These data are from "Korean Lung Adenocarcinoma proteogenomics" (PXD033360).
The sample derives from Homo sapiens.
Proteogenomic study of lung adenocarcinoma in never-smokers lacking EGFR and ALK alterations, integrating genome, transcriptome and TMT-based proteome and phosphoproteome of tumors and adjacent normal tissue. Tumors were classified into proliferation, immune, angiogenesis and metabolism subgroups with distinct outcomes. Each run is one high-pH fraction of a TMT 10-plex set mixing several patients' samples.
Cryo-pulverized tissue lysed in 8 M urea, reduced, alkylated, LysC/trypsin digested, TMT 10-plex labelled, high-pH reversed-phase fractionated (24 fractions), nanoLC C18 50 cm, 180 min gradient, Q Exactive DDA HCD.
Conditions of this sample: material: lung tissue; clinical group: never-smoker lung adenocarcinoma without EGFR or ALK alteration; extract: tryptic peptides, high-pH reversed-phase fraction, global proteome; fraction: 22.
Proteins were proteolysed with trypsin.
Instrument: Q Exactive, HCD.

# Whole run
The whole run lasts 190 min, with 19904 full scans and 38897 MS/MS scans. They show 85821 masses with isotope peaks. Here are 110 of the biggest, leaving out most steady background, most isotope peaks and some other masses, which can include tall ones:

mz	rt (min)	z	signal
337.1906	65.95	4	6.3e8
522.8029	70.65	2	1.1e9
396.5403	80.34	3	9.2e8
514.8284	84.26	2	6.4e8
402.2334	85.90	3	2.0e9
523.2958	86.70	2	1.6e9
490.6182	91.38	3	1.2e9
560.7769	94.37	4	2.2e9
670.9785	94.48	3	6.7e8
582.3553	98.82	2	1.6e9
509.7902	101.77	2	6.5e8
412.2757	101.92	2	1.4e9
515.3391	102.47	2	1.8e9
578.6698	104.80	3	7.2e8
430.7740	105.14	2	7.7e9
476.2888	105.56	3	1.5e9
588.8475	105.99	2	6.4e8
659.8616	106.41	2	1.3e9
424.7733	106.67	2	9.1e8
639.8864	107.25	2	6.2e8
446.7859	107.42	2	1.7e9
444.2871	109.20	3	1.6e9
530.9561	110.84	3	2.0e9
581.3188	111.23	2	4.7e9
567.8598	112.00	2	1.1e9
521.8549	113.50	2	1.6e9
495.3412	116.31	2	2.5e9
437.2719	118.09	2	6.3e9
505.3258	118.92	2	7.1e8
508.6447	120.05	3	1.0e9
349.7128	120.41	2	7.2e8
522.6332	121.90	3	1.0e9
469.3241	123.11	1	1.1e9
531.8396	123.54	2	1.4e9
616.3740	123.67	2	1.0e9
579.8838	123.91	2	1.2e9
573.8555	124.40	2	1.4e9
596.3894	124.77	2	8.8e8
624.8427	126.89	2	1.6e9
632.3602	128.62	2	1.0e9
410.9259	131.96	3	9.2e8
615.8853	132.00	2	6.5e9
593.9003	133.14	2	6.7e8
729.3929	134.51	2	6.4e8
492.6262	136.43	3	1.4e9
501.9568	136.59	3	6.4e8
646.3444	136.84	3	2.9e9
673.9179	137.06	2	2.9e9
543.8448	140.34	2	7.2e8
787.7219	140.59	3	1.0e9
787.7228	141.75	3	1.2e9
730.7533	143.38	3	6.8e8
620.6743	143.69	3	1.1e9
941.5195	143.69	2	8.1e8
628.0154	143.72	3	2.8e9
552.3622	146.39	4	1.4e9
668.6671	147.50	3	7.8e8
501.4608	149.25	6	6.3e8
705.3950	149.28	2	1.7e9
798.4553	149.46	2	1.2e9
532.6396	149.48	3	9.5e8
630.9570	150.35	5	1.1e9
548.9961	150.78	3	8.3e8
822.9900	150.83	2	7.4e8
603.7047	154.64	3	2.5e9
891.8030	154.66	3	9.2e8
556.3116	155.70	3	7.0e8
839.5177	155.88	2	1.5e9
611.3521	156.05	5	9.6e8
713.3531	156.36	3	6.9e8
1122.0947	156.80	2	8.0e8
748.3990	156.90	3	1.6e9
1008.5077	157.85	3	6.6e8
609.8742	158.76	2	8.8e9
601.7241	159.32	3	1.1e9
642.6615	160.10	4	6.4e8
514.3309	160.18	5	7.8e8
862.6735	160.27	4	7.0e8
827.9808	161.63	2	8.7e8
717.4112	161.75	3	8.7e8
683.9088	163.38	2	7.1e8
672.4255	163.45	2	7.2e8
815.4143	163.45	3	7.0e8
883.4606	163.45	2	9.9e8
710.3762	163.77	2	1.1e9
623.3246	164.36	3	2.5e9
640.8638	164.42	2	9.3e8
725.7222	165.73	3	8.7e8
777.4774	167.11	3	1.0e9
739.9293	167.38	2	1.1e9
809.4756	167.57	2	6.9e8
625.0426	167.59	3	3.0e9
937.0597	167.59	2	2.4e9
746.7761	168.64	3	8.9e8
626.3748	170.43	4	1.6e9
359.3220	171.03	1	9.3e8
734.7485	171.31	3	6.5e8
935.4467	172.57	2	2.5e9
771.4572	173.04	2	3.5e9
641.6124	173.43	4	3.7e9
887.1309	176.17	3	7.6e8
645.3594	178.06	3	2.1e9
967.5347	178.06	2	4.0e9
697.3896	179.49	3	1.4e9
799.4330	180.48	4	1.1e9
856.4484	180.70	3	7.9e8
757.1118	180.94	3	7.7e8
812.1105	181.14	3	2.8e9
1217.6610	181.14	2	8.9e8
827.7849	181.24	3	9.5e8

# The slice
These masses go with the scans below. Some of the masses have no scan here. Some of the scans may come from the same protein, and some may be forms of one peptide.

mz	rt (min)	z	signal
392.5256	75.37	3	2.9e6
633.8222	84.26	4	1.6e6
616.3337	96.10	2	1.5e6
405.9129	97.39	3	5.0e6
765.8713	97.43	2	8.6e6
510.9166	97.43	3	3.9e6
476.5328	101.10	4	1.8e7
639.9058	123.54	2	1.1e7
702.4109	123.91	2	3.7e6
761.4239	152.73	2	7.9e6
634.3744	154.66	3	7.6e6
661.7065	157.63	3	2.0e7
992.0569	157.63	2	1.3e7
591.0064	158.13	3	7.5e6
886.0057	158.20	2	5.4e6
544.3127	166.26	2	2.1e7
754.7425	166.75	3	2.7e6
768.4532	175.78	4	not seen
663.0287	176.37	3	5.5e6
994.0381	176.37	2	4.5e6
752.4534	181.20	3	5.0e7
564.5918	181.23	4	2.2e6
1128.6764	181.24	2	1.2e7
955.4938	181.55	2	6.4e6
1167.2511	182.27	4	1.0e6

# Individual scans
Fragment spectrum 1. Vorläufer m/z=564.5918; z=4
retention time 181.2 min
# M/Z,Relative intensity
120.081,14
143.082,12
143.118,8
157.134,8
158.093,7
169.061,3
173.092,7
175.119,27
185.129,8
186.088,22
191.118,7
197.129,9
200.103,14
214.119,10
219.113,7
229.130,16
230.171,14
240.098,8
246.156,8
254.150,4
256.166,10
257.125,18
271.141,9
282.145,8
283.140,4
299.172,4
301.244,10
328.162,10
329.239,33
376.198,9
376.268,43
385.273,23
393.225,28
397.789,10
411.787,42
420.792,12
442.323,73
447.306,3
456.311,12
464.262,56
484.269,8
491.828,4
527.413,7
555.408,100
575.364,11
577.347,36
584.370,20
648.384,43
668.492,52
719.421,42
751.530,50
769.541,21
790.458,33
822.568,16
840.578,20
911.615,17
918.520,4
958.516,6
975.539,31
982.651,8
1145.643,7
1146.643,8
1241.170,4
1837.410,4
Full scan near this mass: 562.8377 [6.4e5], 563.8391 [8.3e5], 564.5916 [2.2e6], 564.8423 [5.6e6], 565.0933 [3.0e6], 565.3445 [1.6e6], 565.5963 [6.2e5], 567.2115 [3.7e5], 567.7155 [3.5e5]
Labelled peaks: 175.119 y(1) | 246.156 y(2) | 393.225 y(3) | 464.262 y(4) | 577.347 y(5) | 648.384 y(6) | 719.421 y(7) | 790.458 y(8) | 918.520 y(9) | 975.539 y(10) | 1145.643 y(12) | 329.239 b(1) | 442.323 b(2) | 555.408 b(3) | 668.492 b(4) | 769.541 b(5) | 840.578 b(6) | 911.615 b(7) | 982.651 b(8) | 158.093 y(1)-NH3 | 229.130 y(2)-NH3 | 376.198 y(3)-NH3 | 958.516 y(10)-NH3 | 751.530 b(5)-H2O | 822.568 b(6)-H2O | 301.244 a(1) | 527.413 a(3) | 143.082 internal AA | 157.134 internal AL-CO | 173.092 internal TA | 185.129 internal AL | 186.088 internal QG | 191.118 internal AF-CO | 200.103 internal AQ | 214.119 internal AAA | 219.113 internal AF | 256.166 internal AAL | 257.125 internal AQG | 271.141 internal AAQ | 299.172 internal QGI | 328.162 internal AAQG | 120.081 immonium F | 230.171 intact tag | 1146.643 y(12) iso1
Peptide: (tmt)-VIILTAAAQGIGQAAALAFAR - near certain

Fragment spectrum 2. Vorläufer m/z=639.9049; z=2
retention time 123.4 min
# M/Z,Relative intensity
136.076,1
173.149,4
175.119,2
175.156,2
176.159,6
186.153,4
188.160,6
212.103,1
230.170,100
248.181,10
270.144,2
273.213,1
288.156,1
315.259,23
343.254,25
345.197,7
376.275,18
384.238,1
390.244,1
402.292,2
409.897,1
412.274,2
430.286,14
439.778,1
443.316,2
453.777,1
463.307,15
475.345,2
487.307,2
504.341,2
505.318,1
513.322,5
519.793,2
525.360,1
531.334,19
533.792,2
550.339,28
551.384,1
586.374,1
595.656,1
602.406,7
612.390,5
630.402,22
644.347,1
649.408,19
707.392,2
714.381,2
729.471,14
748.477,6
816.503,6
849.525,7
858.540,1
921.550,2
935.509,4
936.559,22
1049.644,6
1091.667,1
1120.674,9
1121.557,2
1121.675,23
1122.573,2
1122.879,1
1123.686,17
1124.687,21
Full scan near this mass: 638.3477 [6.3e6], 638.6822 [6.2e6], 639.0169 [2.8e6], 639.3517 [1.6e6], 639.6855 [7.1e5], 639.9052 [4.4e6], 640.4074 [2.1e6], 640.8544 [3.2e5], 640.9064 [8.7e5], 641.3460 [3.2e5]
Labelled peaks: 376.275 y(1) | 463.307 y(2) | 550.339 y(3) | 649.408 y(4) | 748.477 y(5) | 849.525 y(6) | 936.559 y(7) | 343.254 b(1) | 430.286 b(2) | 531.334 b(3) | 630.402 b(4) | 729.471 b(5) | 816.503 b(6) | 412.274 b(2)-H2O | 513.322 b(3)-H2O | 612.390 b(4)-H2O | 315.259 a(1) | 402.292 a(2) | 602.406 a(4) | 270.144 internal STV-H2O | 288.156 internal STV | 230.170 intact tag
Peptide: (tmt)-ISTVVSSK(tmt) - near certain

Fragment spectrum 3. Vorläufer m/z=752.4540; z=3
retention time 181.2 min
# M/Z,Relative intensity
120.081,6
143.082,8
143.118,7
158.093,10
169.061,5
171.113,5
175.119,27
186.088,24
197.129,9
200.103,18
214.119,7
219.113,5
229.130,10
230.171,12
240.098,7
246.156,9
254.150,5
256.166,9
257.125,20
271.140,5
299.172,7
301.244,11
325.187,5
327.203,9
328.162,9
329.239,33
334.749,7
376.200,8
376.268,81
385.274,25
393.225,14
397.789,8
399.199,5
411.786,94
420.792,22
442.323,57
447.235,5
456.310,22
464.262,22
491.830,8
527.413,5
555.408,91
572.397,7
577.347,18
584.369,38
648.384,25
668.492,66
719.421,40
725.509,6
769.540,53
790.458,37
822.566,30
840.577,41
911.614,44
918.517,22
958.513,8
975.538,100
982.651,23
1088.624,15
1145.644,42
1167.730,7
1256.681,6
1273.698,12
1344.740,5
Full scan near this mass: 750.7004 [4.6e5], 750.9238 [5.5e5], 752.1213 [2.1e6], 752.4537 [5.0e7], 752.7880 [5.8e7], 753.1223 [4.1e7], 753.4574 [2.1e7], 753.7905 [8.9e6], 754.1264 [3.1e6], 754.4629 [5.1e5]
Same neutral mass as scan 1, in a different charge state and at about the same time. The peaks in common include that scan's y(4), y(5), y(6), y(7), y(8), y(9), y(10) and y(12).
Labelled peaks: 175.119 y(1) | 246.156 y(2) | 393.225 y(3) | 464.262 y(4) | 577.347 y(5) | 648.384 y(6) | 719.421 y(7) | 790.458 y(8) | 918.517 y(9) | 975.538 y(10) | 1088.624 y(11) | 1145.644 y(12) | 1273.698 y(13) | 1344.740 y(14) | 329.239 b(1) | 442.323 b(2) | 555.408 b(3) | 668.492 b(4) | 769.540 b(5) | 840.577 b(6) | 911.614 b(7) | 982.651 b(8) | 1167.730 b(10) | 158.093 y(1)-NH3 | 229.130 y(2)-NH3 | 376.200 y(3)-NH3 | 447.235 y(4)-NH3 | 958.513 y(10)-NH3 | 1256.681 y(13)-NH3 | 822.566 b(6)-H2O | 301.244 a(1) | 527.413 a(3) | 143.082 internal AA | 143.118 internal GI-CO | 171.113 internal GI | 186.088 internal QG | 200.103 internal AQ | 214.119 internal AAA | 219.113 internal AF | 256.166 internal AAL | 257.125 internal AQG | 271.140 internal AAQ | 299.172 internal QGI | 327.203 internal AAAL | 328.162 internal AAQG | 120.081 immonium F | 230.171 intact tag
Peptide: (tmt)-VIILTAAAQGIGQAAALAFAR - near certain

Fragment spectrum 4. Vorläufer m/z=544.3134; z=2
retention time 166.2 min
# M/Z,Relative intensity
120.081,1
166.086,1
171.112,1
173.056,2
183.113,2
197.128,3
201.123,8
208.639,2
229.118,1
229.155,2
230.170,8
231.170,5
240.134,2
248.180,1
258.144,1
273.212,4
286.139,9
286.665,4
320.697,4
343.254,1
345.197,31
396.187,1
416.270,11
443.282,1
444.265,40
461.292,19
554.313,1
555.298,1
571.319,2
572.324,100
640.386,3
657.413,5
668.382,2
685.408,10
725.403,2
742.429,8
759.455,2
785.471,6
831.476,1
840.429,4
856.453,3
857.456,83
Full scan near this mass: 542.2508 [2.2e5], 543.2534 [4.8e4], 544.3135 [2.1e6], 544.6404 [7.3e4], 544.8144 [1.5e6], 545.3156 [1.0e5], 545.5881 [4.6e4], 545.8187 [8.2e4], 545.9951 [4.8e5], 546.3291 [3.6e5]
Labelled peaks: 231.170 y(2) | 345.197 b(1) | 444.265 b(2) | 572.324 b(3) | 685.408 b(4) | 742.429 b(5) | 857.456 b(6) | 554.313 b(3)-H2O | 555.298 b(3)-NH3 | 668.382 b(4)-NH3 | 725.403 b(5)-NH3 | 840.429 b(6)-NH3 | 416.270 a(2) | 657.413 a(4) | 171.112 internal IG | 173.056 internal GD | 201.123 internal DI-CO | 229.118 internal DI | 286.139 internal IGD | 230.170 intact tag
Peptide: (tmt)-DVQIGDIV - near certain

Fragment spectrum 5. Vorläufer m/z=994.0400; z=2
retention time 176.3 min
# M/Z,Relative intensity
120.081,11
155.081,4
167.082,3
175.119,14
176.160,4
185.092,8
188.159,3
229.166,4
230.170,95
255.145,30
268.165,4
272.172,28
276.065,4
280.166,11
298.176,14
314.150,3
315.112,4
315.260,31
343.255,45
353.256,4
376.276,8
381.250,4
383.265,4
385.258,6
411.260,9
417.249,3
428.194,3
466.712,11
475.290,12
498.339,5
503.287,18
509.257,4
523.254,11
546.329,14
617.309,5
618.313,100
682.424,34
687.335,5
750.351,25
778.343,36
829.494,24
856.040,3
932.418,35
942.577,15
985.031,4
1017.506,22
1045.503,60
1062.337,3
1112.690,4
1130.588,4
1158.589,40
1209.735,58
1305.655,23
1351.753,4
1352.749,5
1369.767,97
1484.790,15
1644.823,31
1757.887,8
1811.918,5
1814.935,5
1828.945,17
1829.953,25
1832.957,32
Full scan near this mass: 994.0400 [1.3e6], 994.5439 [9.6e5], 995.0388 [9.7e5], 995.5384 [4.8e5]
Labelled peaks: 175.119 y(1) | 272.172 y(2) | 385.258 y(3) | 498.339 y(4) | 682.424 y(6) | 829.494 y(7) | 942.577 y(8) | 1112.690 y(10) | 1209.735 y(11) | 1369.767 y(12) | 1484.790 y(13) | 1644.823 y(14) | 343.255 b(1) | 503.287 b(2) | 618.313 b(3) | 778.343 b(4) | 932.418 b(6) | 1045.503 b(7) | 1158.589 b(8) | 1305.655 b(9) | 255.145 y(2)-NH3 | 1351.753 y(12)-H2O | 1352.749 y(12)-NH3 | 315.260 a(1) | 475.290 a(2) | 750.351 a(4) | 1017.506 a(7) | 1130.588 a(8) | 985.031 p-H2O²⁺ | 155.081 internal PG | 167.082 internal PS-H2O | 185.092 internal PS | 268.165 internal PGL | 276.065 internal C(cam)D | 280.166 internal PSL-H2O | 298.176 internal PSL | 315.112 internal C(cam)PG | 381.250 internal PGLI | 411.260 internal PSLL | 428.194 internal C(cam)PGL | 120.081 immonium F | 230.170 intact tag
Peptide: (tmt)-LC(cam)DC(cam)PGLIFPSLLPR - near certain

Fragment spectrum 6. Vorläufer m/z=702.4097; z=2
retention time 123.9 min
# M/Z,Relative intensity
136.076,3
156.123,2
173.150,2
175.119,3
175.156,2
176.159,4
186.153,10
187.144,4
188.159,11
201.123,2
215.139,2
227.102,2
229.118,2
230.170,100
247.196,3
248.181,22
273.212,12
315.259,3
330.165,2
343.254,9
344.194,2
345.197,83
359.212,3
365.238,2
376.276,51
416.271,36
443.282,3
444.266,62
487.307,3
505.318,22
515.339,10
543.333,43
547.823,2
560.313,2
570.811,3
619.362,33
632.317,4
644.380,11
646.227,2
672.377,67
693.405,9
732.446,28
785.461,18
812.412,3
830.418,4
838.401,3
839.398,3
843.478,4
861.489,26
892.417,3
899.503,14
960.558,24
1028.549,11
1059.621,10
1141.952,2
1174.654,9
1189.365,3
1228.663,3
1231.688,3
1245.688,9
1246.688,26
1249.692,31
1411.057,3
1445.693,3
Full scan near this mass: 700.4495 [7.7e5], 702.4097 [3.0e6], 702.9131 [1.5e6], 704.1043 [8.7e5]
Labelled peaks: 376.276 y(1) | 505.318 y(2) | 619.362 y(3) | 732.446 y(4) | 861.489 y(5) | 960.558 y(6) | 1059.621 y(7) | 345.197 b(1) | 444.266 b(2) | 543.333 b(3) | 672.377 b(4) | 785.461 b(5) | 899.503 b(6) | 1028.549 b(7) | 487.307 y(2)-H2O | 843.478 y(5)-H2O | 416.271 a(2) | 515.339 a(3) | 644.380 a(4) | 693.405 p-H2O²⁺ | 201.123 internal VE-CO | 229.118 internal VE | 230.170 intact tag
Peptide: (tmt)-DVVEINEK(tmt) - near certain

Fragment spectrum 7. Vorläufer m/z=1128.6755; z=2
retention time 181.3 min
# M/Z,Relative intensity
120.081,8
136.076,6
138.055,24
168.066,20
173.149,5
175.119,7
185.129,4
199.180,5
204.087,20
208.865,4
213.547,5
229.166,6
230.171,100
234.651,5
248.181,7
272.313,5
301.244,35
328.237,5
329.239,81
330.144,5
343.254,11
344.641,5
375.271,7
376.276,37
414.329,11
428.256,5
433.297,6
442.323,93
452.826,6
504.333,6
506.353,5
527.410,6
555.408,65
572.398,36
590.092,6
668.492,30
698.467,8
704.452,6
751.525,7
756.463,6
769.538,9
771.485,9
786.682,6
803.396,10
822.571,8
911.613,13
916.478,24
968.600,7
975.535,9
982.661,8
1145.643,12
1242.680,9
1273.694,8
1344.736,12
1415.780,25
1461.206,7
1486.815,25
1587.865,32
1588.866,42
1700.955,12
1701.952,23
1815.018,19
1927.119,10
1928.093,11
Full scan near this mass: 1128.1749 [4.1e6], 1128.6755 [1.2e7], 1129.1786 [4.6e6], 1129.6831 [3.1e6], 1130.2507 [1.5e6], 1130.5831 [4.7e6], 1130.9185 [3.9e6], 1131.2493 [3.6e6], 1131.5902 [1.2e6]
Labelled peaks: 175.119 y(1) | 975.535 y(10) | 1145.643 y(12) | 1273.694 y(13) | 1344.736 y(14) | 1415.780 y(15) | 1486.815 y(16) | 1587.865 y(17) | 1700.955 y(18) | 1927.119 y(20) | 329.239 b(1) | 442.323 b(2) | 555.408 b(3) | 668.492 b(4) | 769.538 b(5) | 911.613 b(7) | 982.661 b(8) | 751.525 b(5)-H2O | 822.571 b(6)-H2O | 301.244 a(1) | 414.329 a(2) | 527.410 a(3) | 185.129 internal AL | 120.081 immonium F | 230.171 intact tag | 1588.866 y(17) iso1 | 1701.952 y(18) iso1
Peptide: (tmt)-VIILTAAAQGIGQAAALAFAR picked at isotope +1 - near certain

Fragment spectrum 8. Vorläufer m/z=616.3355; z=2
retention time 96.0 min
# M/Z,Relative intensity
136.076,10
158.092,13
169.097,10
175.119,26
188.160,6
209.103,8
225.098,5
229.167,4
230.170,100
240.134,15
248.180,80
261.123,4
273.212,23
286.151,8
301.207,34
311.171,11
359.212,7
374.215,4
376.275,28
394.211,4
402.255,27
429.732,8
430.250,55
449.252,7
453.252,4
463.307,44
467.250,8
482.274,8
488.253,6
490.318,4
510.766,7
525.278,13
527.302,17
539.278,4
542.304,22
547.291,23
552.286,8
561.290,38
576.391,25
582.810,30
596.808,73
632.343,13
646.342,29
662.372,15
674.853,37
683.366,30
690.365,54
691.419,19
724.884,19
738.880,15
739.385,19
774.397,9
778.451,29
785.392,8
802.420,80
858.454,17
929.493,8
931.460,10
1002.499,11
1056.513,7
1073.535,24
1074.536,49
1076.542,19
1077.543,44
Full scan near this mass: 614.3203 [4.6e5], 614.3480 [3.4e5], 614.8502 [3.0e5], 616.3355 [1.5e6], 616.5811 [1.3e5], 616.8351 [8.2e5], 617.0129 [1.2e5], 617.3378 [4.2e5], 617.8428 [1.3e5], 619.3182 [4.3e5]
Labelled peaks: 175.119 y(1) | 374.215 y(4) | 542.304 y(6) | 802.420 y(8) | 931.460 y(9) | 301.207 b(1) | 430.250 b(2) | 527.302 b(3) | 690.365 b(4) | 858.454 b(6) | 929.493 b(7) | 158.092 y(1)-NH3 | 286.151 y(3)-NH3 | 525.278 y(6)-NH3 | 785.392 y(8)-NH3 | 273.212 a(1) | 402.255 a(2) | 662.372 a(4) | 240.134 internal PAA | 311.171 internal PAAA | 136.076 immonium Y | 230.170 intact tag
Peptide: (tmt)-AEPYPAAAGR - near certain

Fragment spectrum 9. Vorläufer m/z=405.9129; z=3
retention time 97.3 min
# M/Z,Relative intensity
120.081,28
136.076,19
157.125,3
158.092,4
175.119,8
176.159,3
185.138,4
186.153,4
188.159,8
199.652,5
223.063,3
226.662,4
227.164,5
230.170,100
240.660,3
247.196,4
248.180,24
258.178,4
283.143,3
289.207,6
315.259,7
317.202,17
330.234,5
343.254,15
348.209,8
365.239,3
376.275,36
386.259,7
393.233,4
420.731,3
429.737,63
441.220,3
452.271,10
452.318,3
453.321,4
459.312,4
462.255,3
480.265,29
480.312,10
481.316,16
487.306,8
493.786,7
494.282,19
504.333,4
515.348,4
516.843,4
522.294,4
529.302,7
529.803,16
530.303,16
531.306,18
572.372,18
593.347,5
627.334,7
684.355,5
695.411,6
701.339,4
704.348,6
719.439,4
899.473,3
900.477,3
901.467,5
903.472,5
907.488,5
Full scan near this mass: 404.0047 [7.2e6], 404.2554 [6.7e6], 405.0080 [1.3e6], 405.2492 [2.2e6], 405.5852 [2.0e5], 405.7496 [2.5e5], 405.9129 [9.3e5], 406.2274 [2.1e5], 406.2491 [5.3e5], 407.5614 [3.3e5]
Labelled peaks: nothing assigned
Peptide: no confident match

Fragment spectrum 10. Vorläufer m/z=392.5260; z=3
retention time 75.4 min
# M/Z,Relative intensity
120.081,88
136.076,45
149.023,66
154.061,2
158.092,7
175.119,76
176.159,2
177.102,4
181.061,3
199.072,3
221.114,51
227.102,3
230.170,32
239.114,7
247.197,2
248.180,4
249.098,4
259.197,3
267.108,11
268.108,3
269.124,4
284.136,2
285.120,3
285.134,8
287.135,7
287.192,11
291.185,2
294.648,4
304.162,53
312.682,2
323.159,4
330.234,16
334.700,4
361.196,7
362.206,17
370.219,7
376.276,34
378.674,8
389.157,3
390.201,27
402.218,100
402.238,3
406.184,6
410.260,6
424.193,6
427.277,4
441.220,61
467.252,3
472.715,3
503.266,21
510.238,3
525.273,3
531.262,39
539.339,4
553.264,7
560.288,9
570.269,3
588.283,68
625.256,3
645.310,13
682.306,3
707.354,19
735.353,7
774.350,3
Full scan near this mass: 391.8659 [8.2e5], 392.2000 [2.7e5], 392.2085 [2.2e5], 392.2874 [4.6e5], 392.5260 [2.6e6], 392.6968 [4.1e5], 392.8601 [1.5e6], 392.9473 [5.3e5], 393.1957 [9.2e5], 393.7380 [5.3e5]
Labelled peaks: 175.119 y(1) | 304.162 y(2) | 441.220 y(3) | 221.114 y(3)²⁺ | 294.648 y(4)²⁺ | 645.310 y(5) | 323.159 y(5)²⁺ | 774.350 y(6) | 287.192 b(1) | 402.218 b(2) | 531.262 b(3) | 588.283 b(4) | 735.353 b(5) | 158.092 y(1)-NH3 | 287.135 y(2)-NH3 | 424.193 y(3)-NH3 | 378.674 y(6)-H2O²⁺ | 570.269 b(4)-H2O | 259.197 a(1) | 503.266 a(3) | 560.288 a(4) | 707.354 a(5) | 239.114 internal HE-CO | 249.098 internal HE-H2O | 267.108 internal HE | 285.134 internal FH | 120.081 immonium F | 230.170 intact tag
Peptide: (tmt)-GDEGFHER - near certain

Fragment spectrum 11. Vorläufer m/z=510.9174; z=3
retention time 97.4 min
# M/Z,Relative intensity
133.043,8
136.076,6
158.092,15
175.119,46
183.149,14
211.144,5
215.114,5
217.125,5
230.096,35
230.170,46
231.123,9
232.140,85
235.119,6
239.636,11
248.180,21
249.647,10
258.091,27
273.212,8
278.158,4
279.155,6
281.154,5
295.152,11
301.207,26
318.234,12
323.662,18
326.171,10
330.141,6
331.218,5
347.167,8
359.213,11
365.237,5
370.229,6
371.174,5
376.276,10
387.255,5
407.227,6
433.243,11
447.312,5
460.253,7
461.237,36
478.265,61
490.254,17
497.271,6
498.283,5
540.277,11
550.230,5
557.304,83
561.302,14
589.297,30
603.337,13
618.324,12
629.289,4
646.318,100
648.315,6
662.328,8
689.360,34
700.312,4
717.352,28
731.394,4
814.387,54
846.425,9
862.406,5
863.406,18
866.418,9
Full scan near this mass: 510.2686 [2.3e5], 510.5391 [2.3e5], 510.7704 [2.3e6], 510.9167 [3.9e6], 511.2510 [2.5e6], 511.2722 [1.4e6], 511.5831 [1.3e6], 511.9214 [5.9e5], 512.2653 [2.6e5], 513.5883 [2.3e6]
Labelled peaks: 175.119 y(1) | 232.140 y(2) | 347.167 y(3) | 460.253 y(4) | 557.304 y(5) | 279.155 y(5)²⁺ | 814.387 y(7) | 301.207 b(1) | 461.237 b(2) | 589.297 b(3) | 646.318 b(4) | 717.352 b(5) | 158.092 y(1)-NH3 | 215.114 y(2)-NH3 | 330.141 y(3)-NH3 | 540.277 y(5)-NH3 | 700.312 y(6)-NH3 | 629.289 b(4)-NH3 | 273.212 a(1) | 433.243 a(2) | 561.302 a(3) | 618.324 a(4) | 689.360 a(5) | 183.149 internal PI-CO | 211.144 internal PI | 230.096 internal PC(cam)-CO | 258.091 internal PC(cam) | 326.171 internal PID | 371.174 internal C(cam)PI | 133.043 immonium C(cam) | 230.170 intact tag
Peptide: (tmt)-AC(cam)QGAPC(cam)PIDGR - near certain

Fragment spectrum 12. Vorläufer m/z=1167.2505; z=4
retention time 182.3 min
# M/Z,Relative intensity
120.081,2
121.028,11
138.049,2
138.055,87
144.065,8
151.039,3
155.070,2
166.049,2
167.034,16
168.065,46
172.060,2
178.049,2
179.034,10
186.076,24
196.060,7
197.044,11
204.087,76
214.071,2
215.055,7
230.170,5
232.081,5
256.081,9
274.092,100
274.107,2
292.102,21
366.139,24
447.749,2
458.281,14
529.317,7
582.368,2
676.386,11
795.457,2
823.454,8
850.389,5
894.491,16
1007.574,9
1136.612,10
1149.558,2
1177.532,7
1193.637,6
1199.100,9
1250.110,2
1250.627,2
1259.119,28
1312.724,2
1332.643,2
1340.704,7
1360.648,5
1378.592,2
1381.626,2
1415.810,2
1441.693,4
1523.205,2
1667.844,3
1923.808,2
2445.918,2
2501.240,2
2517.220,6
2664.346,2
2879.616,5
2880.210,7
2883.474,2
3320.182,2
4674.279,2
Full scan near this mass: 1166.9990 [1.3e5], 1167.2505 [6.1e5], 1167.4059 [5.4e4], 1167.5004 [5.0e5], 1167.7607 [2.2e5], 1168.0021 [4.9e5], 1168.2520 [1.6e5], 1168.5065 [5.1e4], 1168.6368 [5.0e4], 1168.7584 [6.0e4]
Labelled peaks: 458.281 b(2) | 529.317 b(3) | 676.386 b(4) | 823.454 b(5) | 894.491 b(6) | 1007.574 b(7) | 1136.612 b(8) | 1193.637 b(9) | 1340.704 b(10) | 1667.844 b(13) | 795.457 a(5) | 138.055 HexNAc fragment | 144.065 HexNAc fragment | 168.065 HexNAc-2H2O | 186.076 HexNAc-H2O | 204.087 HexNAc | 274.092 NeuAc-H2O | 292.102 NeuAc | 366.139 HexHexNAc | 1259.119 Y1²⁺ | 1360.648 Y2²⁺ | 1441.693 Y3²⁺ | 2517.220 Y1 | 120.081 immonium F | 230.170 intact tag
Peptide: (tmt)-LDAFFALEGFPTEPNSSSR plus an N-glycan near 2352 Da; its composition is open - very likely

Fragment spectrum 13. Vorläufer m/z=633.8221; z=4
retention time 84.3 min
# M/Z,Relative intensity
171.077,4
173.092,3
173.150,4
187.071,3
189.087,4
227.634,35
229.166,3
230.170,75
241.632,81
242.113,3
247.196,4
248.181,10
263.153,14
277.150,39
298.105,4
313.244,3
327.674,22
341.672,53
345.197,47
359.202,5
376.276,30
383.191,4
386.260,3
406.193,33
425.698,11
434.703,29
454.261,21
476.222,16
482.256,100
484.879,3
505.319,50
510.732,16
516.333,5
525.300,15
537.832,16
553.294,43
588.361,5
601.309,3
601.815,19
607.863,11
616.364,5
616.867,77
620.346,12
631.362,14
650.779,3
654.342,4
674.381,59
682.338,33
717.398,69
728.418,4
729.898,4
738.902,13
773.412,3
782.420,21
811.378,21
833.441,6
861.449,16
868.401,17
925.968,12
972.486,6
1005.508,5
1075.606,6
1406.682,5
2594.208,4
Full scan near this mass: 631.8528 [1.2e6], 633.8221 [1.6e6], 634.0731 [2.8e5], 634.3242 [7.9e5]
Labelled peaks: 376.276 y(1) | 505.319 y(2) | 620.346 y(3) | 717.398 y(4) | 359.202 y(4)²⁺ | 537.832 y(5)²⁺ | 588.361 y(6)²⁺ | 616.867 y(7)²⁺ | 674.381 y(8)²⁺ | 738.902 y(9)²⁺ | 782.420 y(10)²⁺ | 861.449 y(12)²⁺ | 925.968 y(13)²⁺ | 345.197 b(1) | 482.256 b(2) | 241.632 b(2)²⁺ | 553.294 b(3) | 277.150 b(3)²⁺ | 682.338 b(4) | 341.672 b(4)²⁺ | 811.378 b(5) | 406.193 b(5)²⁺ | 868.401 b(6) | 434.703 b(6)²⁺ | 650.779 b(10)²⁺ | 607.863 y(7)-H2O²⁺ | 729.898 y(9)-H2O²⁺ | 773.412 y(10)-H2O²⁺ | 425.698 b(6)-H2O²⁺ | 476.222 b(7)-H2O²⁺ | 454.261 a(2) | 525.300 a(3) | 654.342 a(4) | 171.077 internal TS-H2O | 187.071 internal EG | 189.087 internal TS | 516.333 internal GTK(tmt) | 631.362 internal DGTK(tmt) | 230.170 intact tag
Peptide: (tmt)-DHAEEGTSEDGTK(tmt)PDEK(tmt) - near certain

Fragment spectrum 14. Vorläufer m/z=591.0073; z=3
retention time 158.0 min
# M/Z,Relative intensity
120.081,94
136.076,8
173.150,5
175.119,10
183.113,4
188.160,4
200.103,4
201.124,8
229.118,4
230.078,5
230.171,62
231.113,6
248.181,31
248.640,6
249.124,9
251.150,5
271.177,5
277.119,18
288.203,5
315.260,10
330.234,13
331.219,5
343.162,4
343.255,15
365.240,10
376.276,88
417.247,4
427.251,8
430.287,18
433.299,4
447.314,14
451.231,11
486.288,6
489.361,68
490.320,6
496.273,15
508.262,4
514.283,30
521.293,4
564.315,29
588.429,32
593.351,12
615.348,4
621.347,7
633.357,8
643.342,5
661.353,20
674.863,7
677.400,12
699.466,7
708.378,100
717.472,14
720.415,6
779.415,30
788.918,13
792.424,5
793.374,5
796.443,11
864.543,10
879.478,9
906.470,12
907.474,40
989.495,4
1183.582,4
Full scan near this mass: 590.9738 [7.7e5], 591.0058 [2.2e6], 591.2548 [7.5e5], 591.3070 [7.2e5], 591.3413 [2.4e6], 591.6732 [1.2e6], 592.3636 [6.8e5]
Labelled peaks: 376.276 y(1) | 489.361 y(2) | 588.429 y(3) | 717.472 y(4) | 864.543 y(5) | 343.255 b(1) | 430.287 b(2) | 593.351 b(3) | 708.378 b(4) | 779.415 b(5) | 907.474 b(6) | 1183.582 b(8) | 699.466 y(4)-H2O | 315.260 a(1) | 879.478 a(6) | 200.103 internal AQ | 201.124 internal EV-CO | 229.118 internal EV | 249.124 internal FE-CO | 277.119 internal FE | 120.081 immonium F | 136.076 immonium Y | 230.171 intact tag
Peptide: (tmt)-ISYDAQFEVIK(tmt) - near certain

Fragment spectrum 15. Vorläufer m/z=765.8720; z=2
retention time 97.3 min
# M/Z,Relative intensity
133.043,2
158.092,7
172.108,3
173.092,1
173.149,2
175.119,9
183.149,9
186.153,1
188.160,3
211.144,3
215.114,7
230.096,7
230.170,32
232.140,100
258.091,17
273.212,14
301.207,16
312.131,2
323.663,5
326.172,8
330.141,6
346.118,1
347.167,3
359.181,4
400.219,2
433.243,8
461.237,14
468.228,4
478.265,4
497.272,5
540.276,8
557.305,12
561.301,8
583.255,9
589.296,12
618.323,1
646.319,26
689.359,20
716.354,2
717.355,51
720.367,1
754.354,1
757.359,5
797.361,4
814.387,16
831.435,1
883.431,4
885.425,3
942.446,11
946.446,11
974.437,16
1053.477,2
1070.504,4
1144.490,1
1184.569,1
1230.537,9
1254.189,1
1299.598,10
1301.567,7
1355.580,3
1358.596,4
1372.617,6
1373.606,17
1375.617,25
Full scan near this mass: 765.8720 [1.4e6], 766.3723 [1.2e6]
Same neutral mass as scan 11, at another charge and at about the same time. Recurring here: scan 11's b(3), b(4), b(5), y(1), y(2), y(3), y(5) and y(7).
Labelled peaks: 175.119 y(1) | 232.140 y(2) | 347.167 y(3) | 557.305 y(5) | 814.387 y(7) | 885.425 y(8) | 942.446 y(9) | 1070.504 y(10) | 1230.537 y(11) | 301.207 b(1) | 461.237 b(2) | 589.296 b(3) | 646.319 b(4) | 717.355 b(5) | 974.437 b(7) | 1184.569 b(9) | 1299.598 b(10) | 158.092 y(1)-NH3 | 215.114 y(2)-NH3 | 330.141 y(3)-NH3 | 540.276 y(5)-NH3 | 797.361 y(7)-NH3 | 1053.477 b(8)-H2O | 273.212 a(1) | 433.243 a(2) | 561.301 a(3) | 618.323 a(4) | 689.359 a(5) | 946.446 a(7) | 757.359 p-NH3²⁺ | 183.149 internal PI-CO | 211.144 internal PI | 230.096 internal PC(cam)-CO | 258.091 internal PC(cam) | 326.172 internal PID | 346.118 internal C(cam)QG | 468.228 internal PC(cam)PI | 583.255 internal PC(cam)PID | 133.043 immonium C(cam) | 230.170 intact tag
Peptide: (tmt)-AC(cam)QGAPC(cam)PIDGR - near certain

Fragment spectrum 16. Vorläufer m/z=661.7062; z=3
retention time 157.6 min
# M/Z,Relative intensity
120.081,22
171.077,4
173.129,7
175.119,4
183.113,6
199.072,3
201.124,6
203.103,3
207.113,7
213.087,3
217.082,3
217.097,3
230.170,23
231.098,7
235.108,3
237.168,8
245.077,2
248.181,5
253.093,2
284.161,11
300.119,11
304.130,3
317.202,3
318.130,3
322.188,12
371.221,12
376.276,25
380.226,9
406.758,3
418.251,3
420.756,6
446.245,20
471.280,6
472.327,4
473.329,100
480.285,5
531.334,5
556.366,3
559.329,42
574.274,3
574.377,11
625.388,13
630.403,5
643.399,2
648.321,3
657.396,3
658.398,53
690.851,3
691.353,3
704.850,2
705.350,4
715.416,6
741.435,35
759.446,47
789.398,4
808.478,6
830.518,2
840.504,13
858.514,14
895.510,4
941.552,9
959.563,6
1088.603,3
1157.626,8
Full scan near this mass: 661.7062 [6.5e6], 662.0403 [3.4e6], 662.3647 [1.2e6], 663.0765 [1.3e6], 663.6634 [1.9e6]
Labelled peaks: 376.276 y(1) | 473.329 y(2) | 237.168 y(2)²⁺ | 574.377 y(3) | 808.478 y(5) | 895.510 y(6) | 317.202 b(1) | 446.245 b(2) | 559.329 b(3) | 658.398 b(4) | 759.446 b(5) | 858.514 b(6) | 959.563 b(7) | 1088.603 b(8) | 556.366 y(3)-H2O | 643.399 y(4)-H2O | 741.435 b(5)-H2O | 840.504 b(6)-H2O | 941.552 b(7)-H2O | 1157.626 b(9)-H2O | 418.251 a(2) | 531.334 a(3) | 630.403 a(4) | 830.518 a(6) | 173.129 internal VT-CO | 183.113 internal VT-H2O | 199.072 internal ES-H2O | 201.124 internal VT | 203.103 internal TE-CO | 207.113 internal SF-CO | 213.087 internal TE-H2O | 217.082 internal ES | 217.097 internal SF-H2O | 231.098 internal TE | 235.108 internal SF | 300.119 internal TES-H2O | 318.130 internal TES | 120.081 immonium F | 230.170 intact tag
Peptide: (tmt)-SELVTVTESFSTPK(tmt) - near certain

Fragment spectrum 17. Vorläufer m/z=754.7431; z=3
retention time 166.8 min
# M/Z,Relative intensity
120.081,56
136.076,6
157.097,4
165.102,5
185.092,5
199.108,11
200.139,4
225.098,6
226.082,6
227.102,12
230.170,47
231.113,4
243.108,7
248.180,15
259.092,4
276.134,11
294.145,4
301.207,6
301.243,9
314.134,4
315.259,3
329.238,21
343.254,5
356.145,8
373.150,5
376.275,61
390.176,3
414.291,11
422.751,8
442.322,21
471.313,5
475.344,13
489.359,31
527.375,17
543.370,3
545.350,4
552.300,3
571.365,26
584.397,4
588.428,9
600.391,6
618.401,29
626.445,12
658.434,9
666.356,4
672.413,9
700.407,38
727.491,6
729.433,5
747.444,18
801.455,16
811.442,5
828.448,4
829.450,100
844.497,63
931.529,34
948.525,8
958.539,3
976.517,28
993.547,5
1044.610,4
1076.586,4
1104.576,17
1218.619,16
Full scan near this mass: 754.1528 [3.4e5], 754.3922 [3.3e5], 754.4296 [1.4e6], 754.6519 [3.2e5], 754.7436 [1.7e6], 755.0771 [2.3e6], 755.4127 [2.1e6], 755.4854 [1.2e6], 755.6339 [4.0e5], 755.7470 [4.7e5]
Labelled peaks: 376.275 y(1) | 489.359 y(2) | 618.401 y(3) | 747.444 y(4) | 844.497 y(5) | 422.751 y(5)²⁺ | 931.529 y(6) | 1044.610 y(7) | 329.238 b(1) | 442.322 b(2) | 571.365 b(3) | 700.407 b(4) | 829.450 b(5) | 976.517 b(6) | 1104.576 b(7) | 1218.619 b(8) | 600.391 y(3)-H2O | 729.433 y(4)-H2O | 811.442 b(5)-H2O | 301.243 a(1) | 543.370 a(3) | 672.413 a(4) | 801.455 a(5) | 948.525 a(6) | 1076.586 a(7) | 157.097 internal SP-CO | 185.092 internal SP | 199.108 internal PE-CO | 227.102 internal PE | 243.108 internal QN | 259.092 internal EE | 276.134 internal FQ | 314.134 internal SPE | 356.145 internal PEE | 390.176 internal FQN | 120.081 immonium F | 230.170 intact tag
Peptide: (tmt)-VLEEEFQNISPEELK(tmt) - near certain

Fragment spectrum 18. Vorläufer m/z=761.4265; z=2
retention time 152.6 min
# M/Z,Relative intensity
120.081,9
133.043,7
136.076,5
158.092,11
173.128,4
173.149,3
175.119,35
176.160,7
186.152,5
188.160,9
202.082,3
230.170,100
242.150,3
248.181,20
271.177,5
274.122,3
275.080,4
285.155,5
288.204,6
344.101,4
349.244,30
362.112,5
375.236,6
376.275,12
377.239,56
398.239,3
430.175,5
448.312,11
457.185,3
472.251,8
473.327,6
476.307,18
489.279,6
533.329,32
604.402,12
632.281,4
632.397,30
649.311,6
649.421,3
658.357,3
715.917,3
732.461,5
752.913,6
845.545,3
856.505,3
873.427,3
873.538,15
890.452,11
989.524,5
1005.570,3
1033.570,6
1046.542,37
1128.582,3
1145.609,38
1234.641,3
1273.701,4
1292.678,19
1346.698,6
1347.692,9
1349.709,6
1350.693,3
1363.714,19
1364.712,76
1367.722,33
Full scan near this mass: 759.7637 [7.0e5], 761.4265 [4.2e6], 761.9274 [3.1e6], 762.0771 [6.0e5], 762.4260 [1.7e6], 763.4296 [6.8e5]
Labelled peaks: 175.119 y(1) | 288.204 y(2) | 375.236 y(3) | 489.279 y(4) | 649.311 y(5) | 890.452 y(7) | 989.524 y(8) | 1046.542 y(9) | 1145.609 y(10) | 377.239 b(1) | 476.307 b(2) | 533.329 b(3) | 632.397 b(4) | 873.538 b(6) | 1033.570 b(7) | 1234.641 b(9) | 158.092 y(1)-NH3 | 271.177 y(2)-NH3 | 472.251 y(4)-NH3 | 632.281 y(5)-NH3 | 873.427 y(7)-NH3 | 1128.582 y(10)-NH3 | 349.244 a(1) | 448.312 a(2) | 604.402 a(4) | 845.545 a(6) | 1005.570 a(7) | 752.913 p-NH3²⁺ | 202.082 internal NS | 242.150 internal QL | 274.122 internal LC(cam) | 275.080 internal C(cam)N | 285.155 internal GVQ | 344.101 internal C(cam)NS-H2O | 362.112 internal C(cam)NS | 398.239 internal GVQL | 120.081 immonium F | 133.043 immonium C(cam) | 230.170 intact tag
Peptide: (tmt)-FVGVQLC(cam)NSLR - near certain

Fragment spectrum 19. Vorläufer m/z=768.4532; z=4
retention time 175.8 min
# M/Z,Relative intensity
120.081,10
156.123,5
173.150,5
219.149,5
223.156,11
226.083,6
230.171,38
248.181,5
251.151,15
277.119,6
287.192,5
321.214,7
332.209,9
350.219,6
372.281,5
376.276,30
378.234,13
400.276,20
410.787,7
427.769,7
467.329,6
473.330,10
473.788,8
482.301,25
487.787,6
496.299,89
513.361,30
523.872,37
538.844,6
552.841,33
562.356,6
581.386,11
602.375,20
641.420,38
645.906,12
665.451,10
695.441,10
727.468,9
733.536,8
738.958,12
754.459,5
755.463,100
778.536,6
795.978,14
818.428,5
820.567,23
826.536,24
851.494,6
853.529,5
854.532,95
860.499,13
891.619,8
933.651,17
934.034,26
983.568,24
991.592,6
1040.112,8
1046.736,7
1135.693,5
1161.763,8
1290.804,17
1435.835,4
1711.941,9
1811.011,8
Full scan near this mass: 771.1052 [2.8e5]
Labelled peaks: 376.276 y(1) | 733.536 y(2) | 820.567 y(3) | 410.787 y(3)²⁺ | 933.651 y(4) | 467.329 y(4)²⁺ | 1046.736 y(5) | 523.872 y(5)²⁺ | 1161.763 y(6) | 581.386 y(6)²⁺ | 1290.804 y(7) | 645.906 y(7)²⁺ | 695.441 y(8)²⁺ | 738.958 y(9)²⁺ | 795.978 y(10)²⁺ | 860.499 y(11)²⁺ | 934.034 y(12)²⁺ | 983.568 y(13)²⁺ | 1040.112 y(14)²⁺ | 287.192 b(1) | 400.276 b(2) | 513.361 b(3) | 641.420 b(4) | 755.463 b(5) | 854.532 b(6) | 991.592 b(7) | 496.299 b(7)²⁺ | 552.841 b(8)²⁺ | 602.375 b(9)²⁺ | 851.494 y(11)-H2O²⁺ | 487.787 b(7)-NH3²⁺ | 372.281 a(2) | 727.468 a(5) | 826.536 a(6) | 223.156 internal HL-CO | 251.151 internal HL | 277.119 internal FE | 350.219 internal VHL | 120.081 immonium F | 230.171 intact tag
Peptide: (tmt)-GLLQNVHLVFENSVEDILSK(tmt)K(tmt) picked at isotope +1 - near certain

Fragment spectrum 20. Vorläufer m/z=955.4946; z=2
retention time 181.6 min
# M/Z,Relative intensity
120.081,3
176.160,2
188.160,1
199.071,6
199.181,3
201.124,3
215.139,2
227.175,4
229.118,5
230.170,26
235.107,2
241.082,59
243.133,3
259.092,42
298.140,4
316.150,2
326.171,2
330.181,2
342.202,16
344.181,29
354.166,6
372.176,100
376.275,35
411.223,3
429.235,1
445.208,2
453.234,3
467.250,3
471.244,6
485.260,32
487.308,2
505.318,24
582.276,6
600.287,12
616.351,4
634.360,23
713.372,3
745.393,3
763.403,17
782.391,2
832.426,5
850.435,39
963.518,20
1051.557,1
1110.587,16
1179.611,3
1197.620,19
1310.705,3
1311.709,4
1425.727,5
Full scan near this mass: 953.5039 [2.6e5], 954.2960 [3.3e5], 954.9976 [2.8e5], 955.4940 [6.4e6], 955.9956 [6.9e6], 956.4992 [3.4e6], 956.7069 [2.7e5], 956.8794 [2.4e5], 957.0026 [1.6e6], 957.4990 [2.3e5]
Labelled peaks: 376.275 y(1) | 505.318 y(2) | 634.360 y(3) | 763.403 y(4) | 850.435 y(5) | 963.518 y(6) | 1110.587 y(7) | 1197.620 y(8) | 1310.705 y(9) | 1425.727 y(10) | 259.092 b(2) | 372.176 b(3) | 485.260 b(4) | 600.287 b(5) | 713.372 b(6) | 487.308 y(2)-H2O | 616.351 y(3)-H2O | 745.393 y(4)-H2O | 832.426 y(5)-H2O | 1179.611 y(8)-H2O | 241.082 b(2)-H2O | 354.166 b(3)-H2O | 467.250 b(4)-H2O | 582.276 b(5)-H2O | 782.391 b(7)-H2O | 344.181 a(3) | 199.181 internal LL-CO | 201.124 internal LS | 215.139 internal EL-CO | 227.175 internal LL | 229.118 internal LD | 235.107 internal SF | 243.133 internal EL | 298.140 internal DLS-H2O | 316.150 internal DLS | 342.202 internal LLD | 429.235 internal LDLS | 471.244 internal ELLD | 120.081 immonium F | 230.170 intact tag | 1311.709 y(9) iso1
Peptide: (ac)-SELLDLSFLSEEEK(tmt) - near certain

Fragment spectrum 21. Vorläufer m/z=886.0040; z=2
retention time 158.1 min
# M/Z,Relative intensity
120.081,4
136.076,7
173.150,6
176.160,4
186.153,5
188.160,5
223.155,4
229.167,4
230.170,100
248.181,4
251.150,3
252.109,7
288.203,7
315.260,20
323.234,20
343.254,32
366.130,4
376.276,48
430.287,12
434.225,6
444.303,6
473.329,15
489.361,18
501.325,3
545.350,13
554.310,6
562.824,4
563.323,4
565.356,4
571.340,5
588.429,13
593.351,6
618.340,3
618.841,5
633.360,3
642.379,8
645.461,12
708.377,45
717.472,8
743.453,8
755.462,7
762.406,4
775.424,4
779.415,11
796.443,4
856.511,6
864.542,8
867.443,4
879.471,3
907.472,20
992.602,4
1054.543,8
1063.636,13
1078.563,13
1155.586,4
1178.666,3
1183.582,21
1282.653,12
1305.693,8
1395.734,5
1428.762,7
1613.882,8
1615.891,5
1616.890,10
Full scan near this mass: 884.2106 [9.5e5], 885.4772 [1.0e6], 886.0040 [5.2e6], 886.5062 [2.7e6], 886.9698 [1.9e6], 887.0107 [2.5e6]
Same neutral mass as scan 14, in a different charge state and at about the same time. The peaks in common include scan 14's b(5), b(6), b(8), y(1), y(2), y(3), y(4) and y(5).
Labelled peaks: 376.276 y(1) | 489.361 y(2) | 588.429 y(3) | 717.472 y(4) | 864.542 y(5) | 992.602 y(6) | 1063.636 y(7) | 1178.666 y(8) | 1428.762 y(10) | 343.254 b(1) | 430.287 b(2) | 593.351 b(3) | 708.377 b(4) | 779.415 b(5) | 907.472 b(6) | 1054.543 b(7) | 1183.582 b(8) | 1282.653 b(9) | 1395.734 b(10) | 315.260 a(1) | 565.356 a(3) | 1155.586 a(8) | 366.130 internal SYD | 120.081 immonium F | 136.076 immonium Y | 230.170 intact tag
Peptide: (tmt)-ISYDAQFEVIK(tmt) - near certain

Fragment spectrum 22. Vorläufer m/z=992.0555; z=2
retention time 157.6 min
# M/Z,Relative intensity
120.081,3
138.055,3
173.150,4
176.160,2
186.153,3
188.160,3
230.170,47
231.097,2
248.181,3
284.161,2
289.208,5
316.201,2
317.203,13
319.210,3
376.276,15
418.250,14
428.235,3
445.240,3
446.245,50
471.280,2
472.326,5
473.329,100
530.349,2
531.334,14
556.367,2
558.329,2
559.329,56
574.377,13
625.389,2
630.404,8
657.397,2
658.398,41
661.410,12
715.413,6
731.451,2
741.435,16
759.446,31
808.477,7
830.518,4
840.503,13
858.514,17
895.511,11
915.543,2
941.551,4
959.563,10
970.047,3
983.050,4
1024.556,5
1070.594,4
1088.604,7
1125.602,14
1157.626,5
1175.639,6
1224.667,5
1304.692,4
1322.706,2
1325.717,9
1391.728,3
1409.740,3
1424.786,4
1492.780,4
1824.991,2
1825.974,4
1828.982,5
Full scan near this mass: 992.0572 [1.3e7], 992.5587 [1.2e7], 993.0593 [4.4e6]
Same neutral mass as scan 16, at another charge and at about the same time. Shared peaks include that scan's b(6), b(7), b(8), y(1), y(2), y(3), y(5) and y(6).
Labelled peaks: 376.276 y(1) | 473.329 y(2) | 574.377 y(3) | 661.410 y(4) | 808.477 y(5) | 895.511 y(6) | 1024.556 y(7) | 1125.602 y(8) | 1224.667 y(9) | 1325.717 y(10) | 1424.786 y(11) | 317.203 b(1) | 446.245 b(2) | 559.329 b(3) | 658.398 b(4) | 759.446 b(5) | 858.514 b(6) | 959.563 b(7) | 1088.604 b(8) | 1175.639 b(9) | 1322.706 b(10) | 1409.740 b(11) | 556.367 y(3)-H2O | 428.235 b(2)-H2O | 741.435 b(5)-H2O | 840.503 b(6)-H2O | 941.551 b(7)-H2O | 1070.594 b(8)-H2O | 1157.626 b(9)-H2O | 1304.692 b(10)-H2O | 1391.728 b(11)-H2O | 1492.780 b(12)-H2O | 289.208 a(1) | 418.250 a(2) | 531.334 a(3) | 630.404 a(4) | 731.451 a(5) | 830.518 a(6) | 983.050 p-H2O²⁺ | 231.097 internal TE | 120.081 immonium F | 230.170 intact tag
Peptide: (tmt)-SELVTVTESFSTPK(tmt) - near certain

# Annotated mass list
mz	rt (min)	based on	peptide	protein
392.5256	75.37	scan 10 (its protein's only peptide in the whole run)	(tmt)-GDEGFHER	TGFB1I1 (rests on one peptide)
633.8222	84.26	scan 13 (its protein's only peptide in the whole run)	(tmt)-DHAEEGTSEDGTK(tmt)PDEK(tmt)	GPATCH8 (rests on one peptide)
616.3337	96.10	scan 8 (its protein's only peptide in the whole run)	(tmt)-AEPYPAAAGR	NR2F6 (rests on one peptide)
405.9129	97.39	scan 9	no label	-
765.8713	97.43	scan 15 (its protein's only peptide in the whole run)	(tmt)-AC(cam)QGAPC(cam)PIDGR	THBS2 (rests on one peptide)
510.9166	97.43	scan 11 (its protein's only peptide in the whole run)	(tmt)-AC(cam)QGAPC(cam)PIDGR	THBS2 (rests on one peptide)
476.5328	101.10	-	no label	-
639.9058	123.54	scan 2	(tmt)-ISTVVSSK(tmt)	SRP14
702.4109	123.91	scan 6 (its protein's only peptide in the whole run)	(tmt)-DVVEINEK(tmt)	CYLD (rests on one peptide)
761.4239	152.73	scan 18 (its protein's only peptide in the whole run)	(tmt)-FVGVQLC(cam)NSLR	ABI3BP (rests on one peptide)
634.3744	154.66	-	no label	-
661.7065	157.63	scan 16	(tmt)-SELVTVTESFSTPK(tmt)	PECAM1
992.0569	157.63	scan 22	(tmt)-SELVTVTESFSTPK(tmt)	PECAM1
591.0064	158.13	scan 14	(tmt)-ISYDAQFEVIK(tmt)	PECAM1
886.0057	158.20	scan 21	(tmt)-ISYDAQFEVIK(tmt)	PECAM1
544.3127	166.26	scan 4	(tmt)-DVQIGDIV	RPS11
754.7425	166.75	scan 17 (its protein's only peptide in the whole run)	(tmt)-VLEEEFQNISPEELK(tmt)	GMFG (rests on one peptide)
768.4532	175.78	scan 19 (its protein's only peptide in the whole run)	(tmt)-GLLQNVHLVFENSVEDILSK(tmt)K(tmt) picked at isotope +1	THBS2 (rests on one peptide)
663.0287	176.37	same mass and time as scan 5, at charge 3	(tmt)-LC(cam)DC(cam)PGLIFPSLLPR	GNL1
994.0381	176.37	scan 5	(tmt)-LC(cam)DC(cam)PGLIFPSLLPR	GNL1
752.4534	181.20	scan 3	(tmt)-VIILTAAAQGIGQAAALAFAR	BDH2
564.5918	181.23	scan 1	(tmt)-VIILTAAAQGIGQAAALAFAR	BDH2
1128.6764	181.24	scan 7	(tmt)-VIILTAAAQGIGQAAALAFAR picked at isotope +1	BDH2
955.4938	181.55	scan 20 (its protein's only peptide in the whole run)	(ac)-SELLDLSFLSEEEK(tmt)	SYTL4 (rests on one peptide)
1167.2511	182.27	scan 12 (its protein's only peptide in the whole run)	(tmt)-LDAFFALEGFPTEPNSSSR with an N-glycan of about 2352 Da, composition not settled	SOD3 (rests on one peptide)

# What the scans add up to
- Scans 11, 15 and 19: 2 peptides of Thrombospondin-2 (THBS2, P35442). These scans cover residues 204-224 and 485-496 of its 1172 residues.
- Scans 14, 16, 21 and 22: 2 peptides of Platelet endothelial cell adhesion molecule (PECAM1, P16284). These scans cover residues 224-237 and 413-423 of its 738 residues.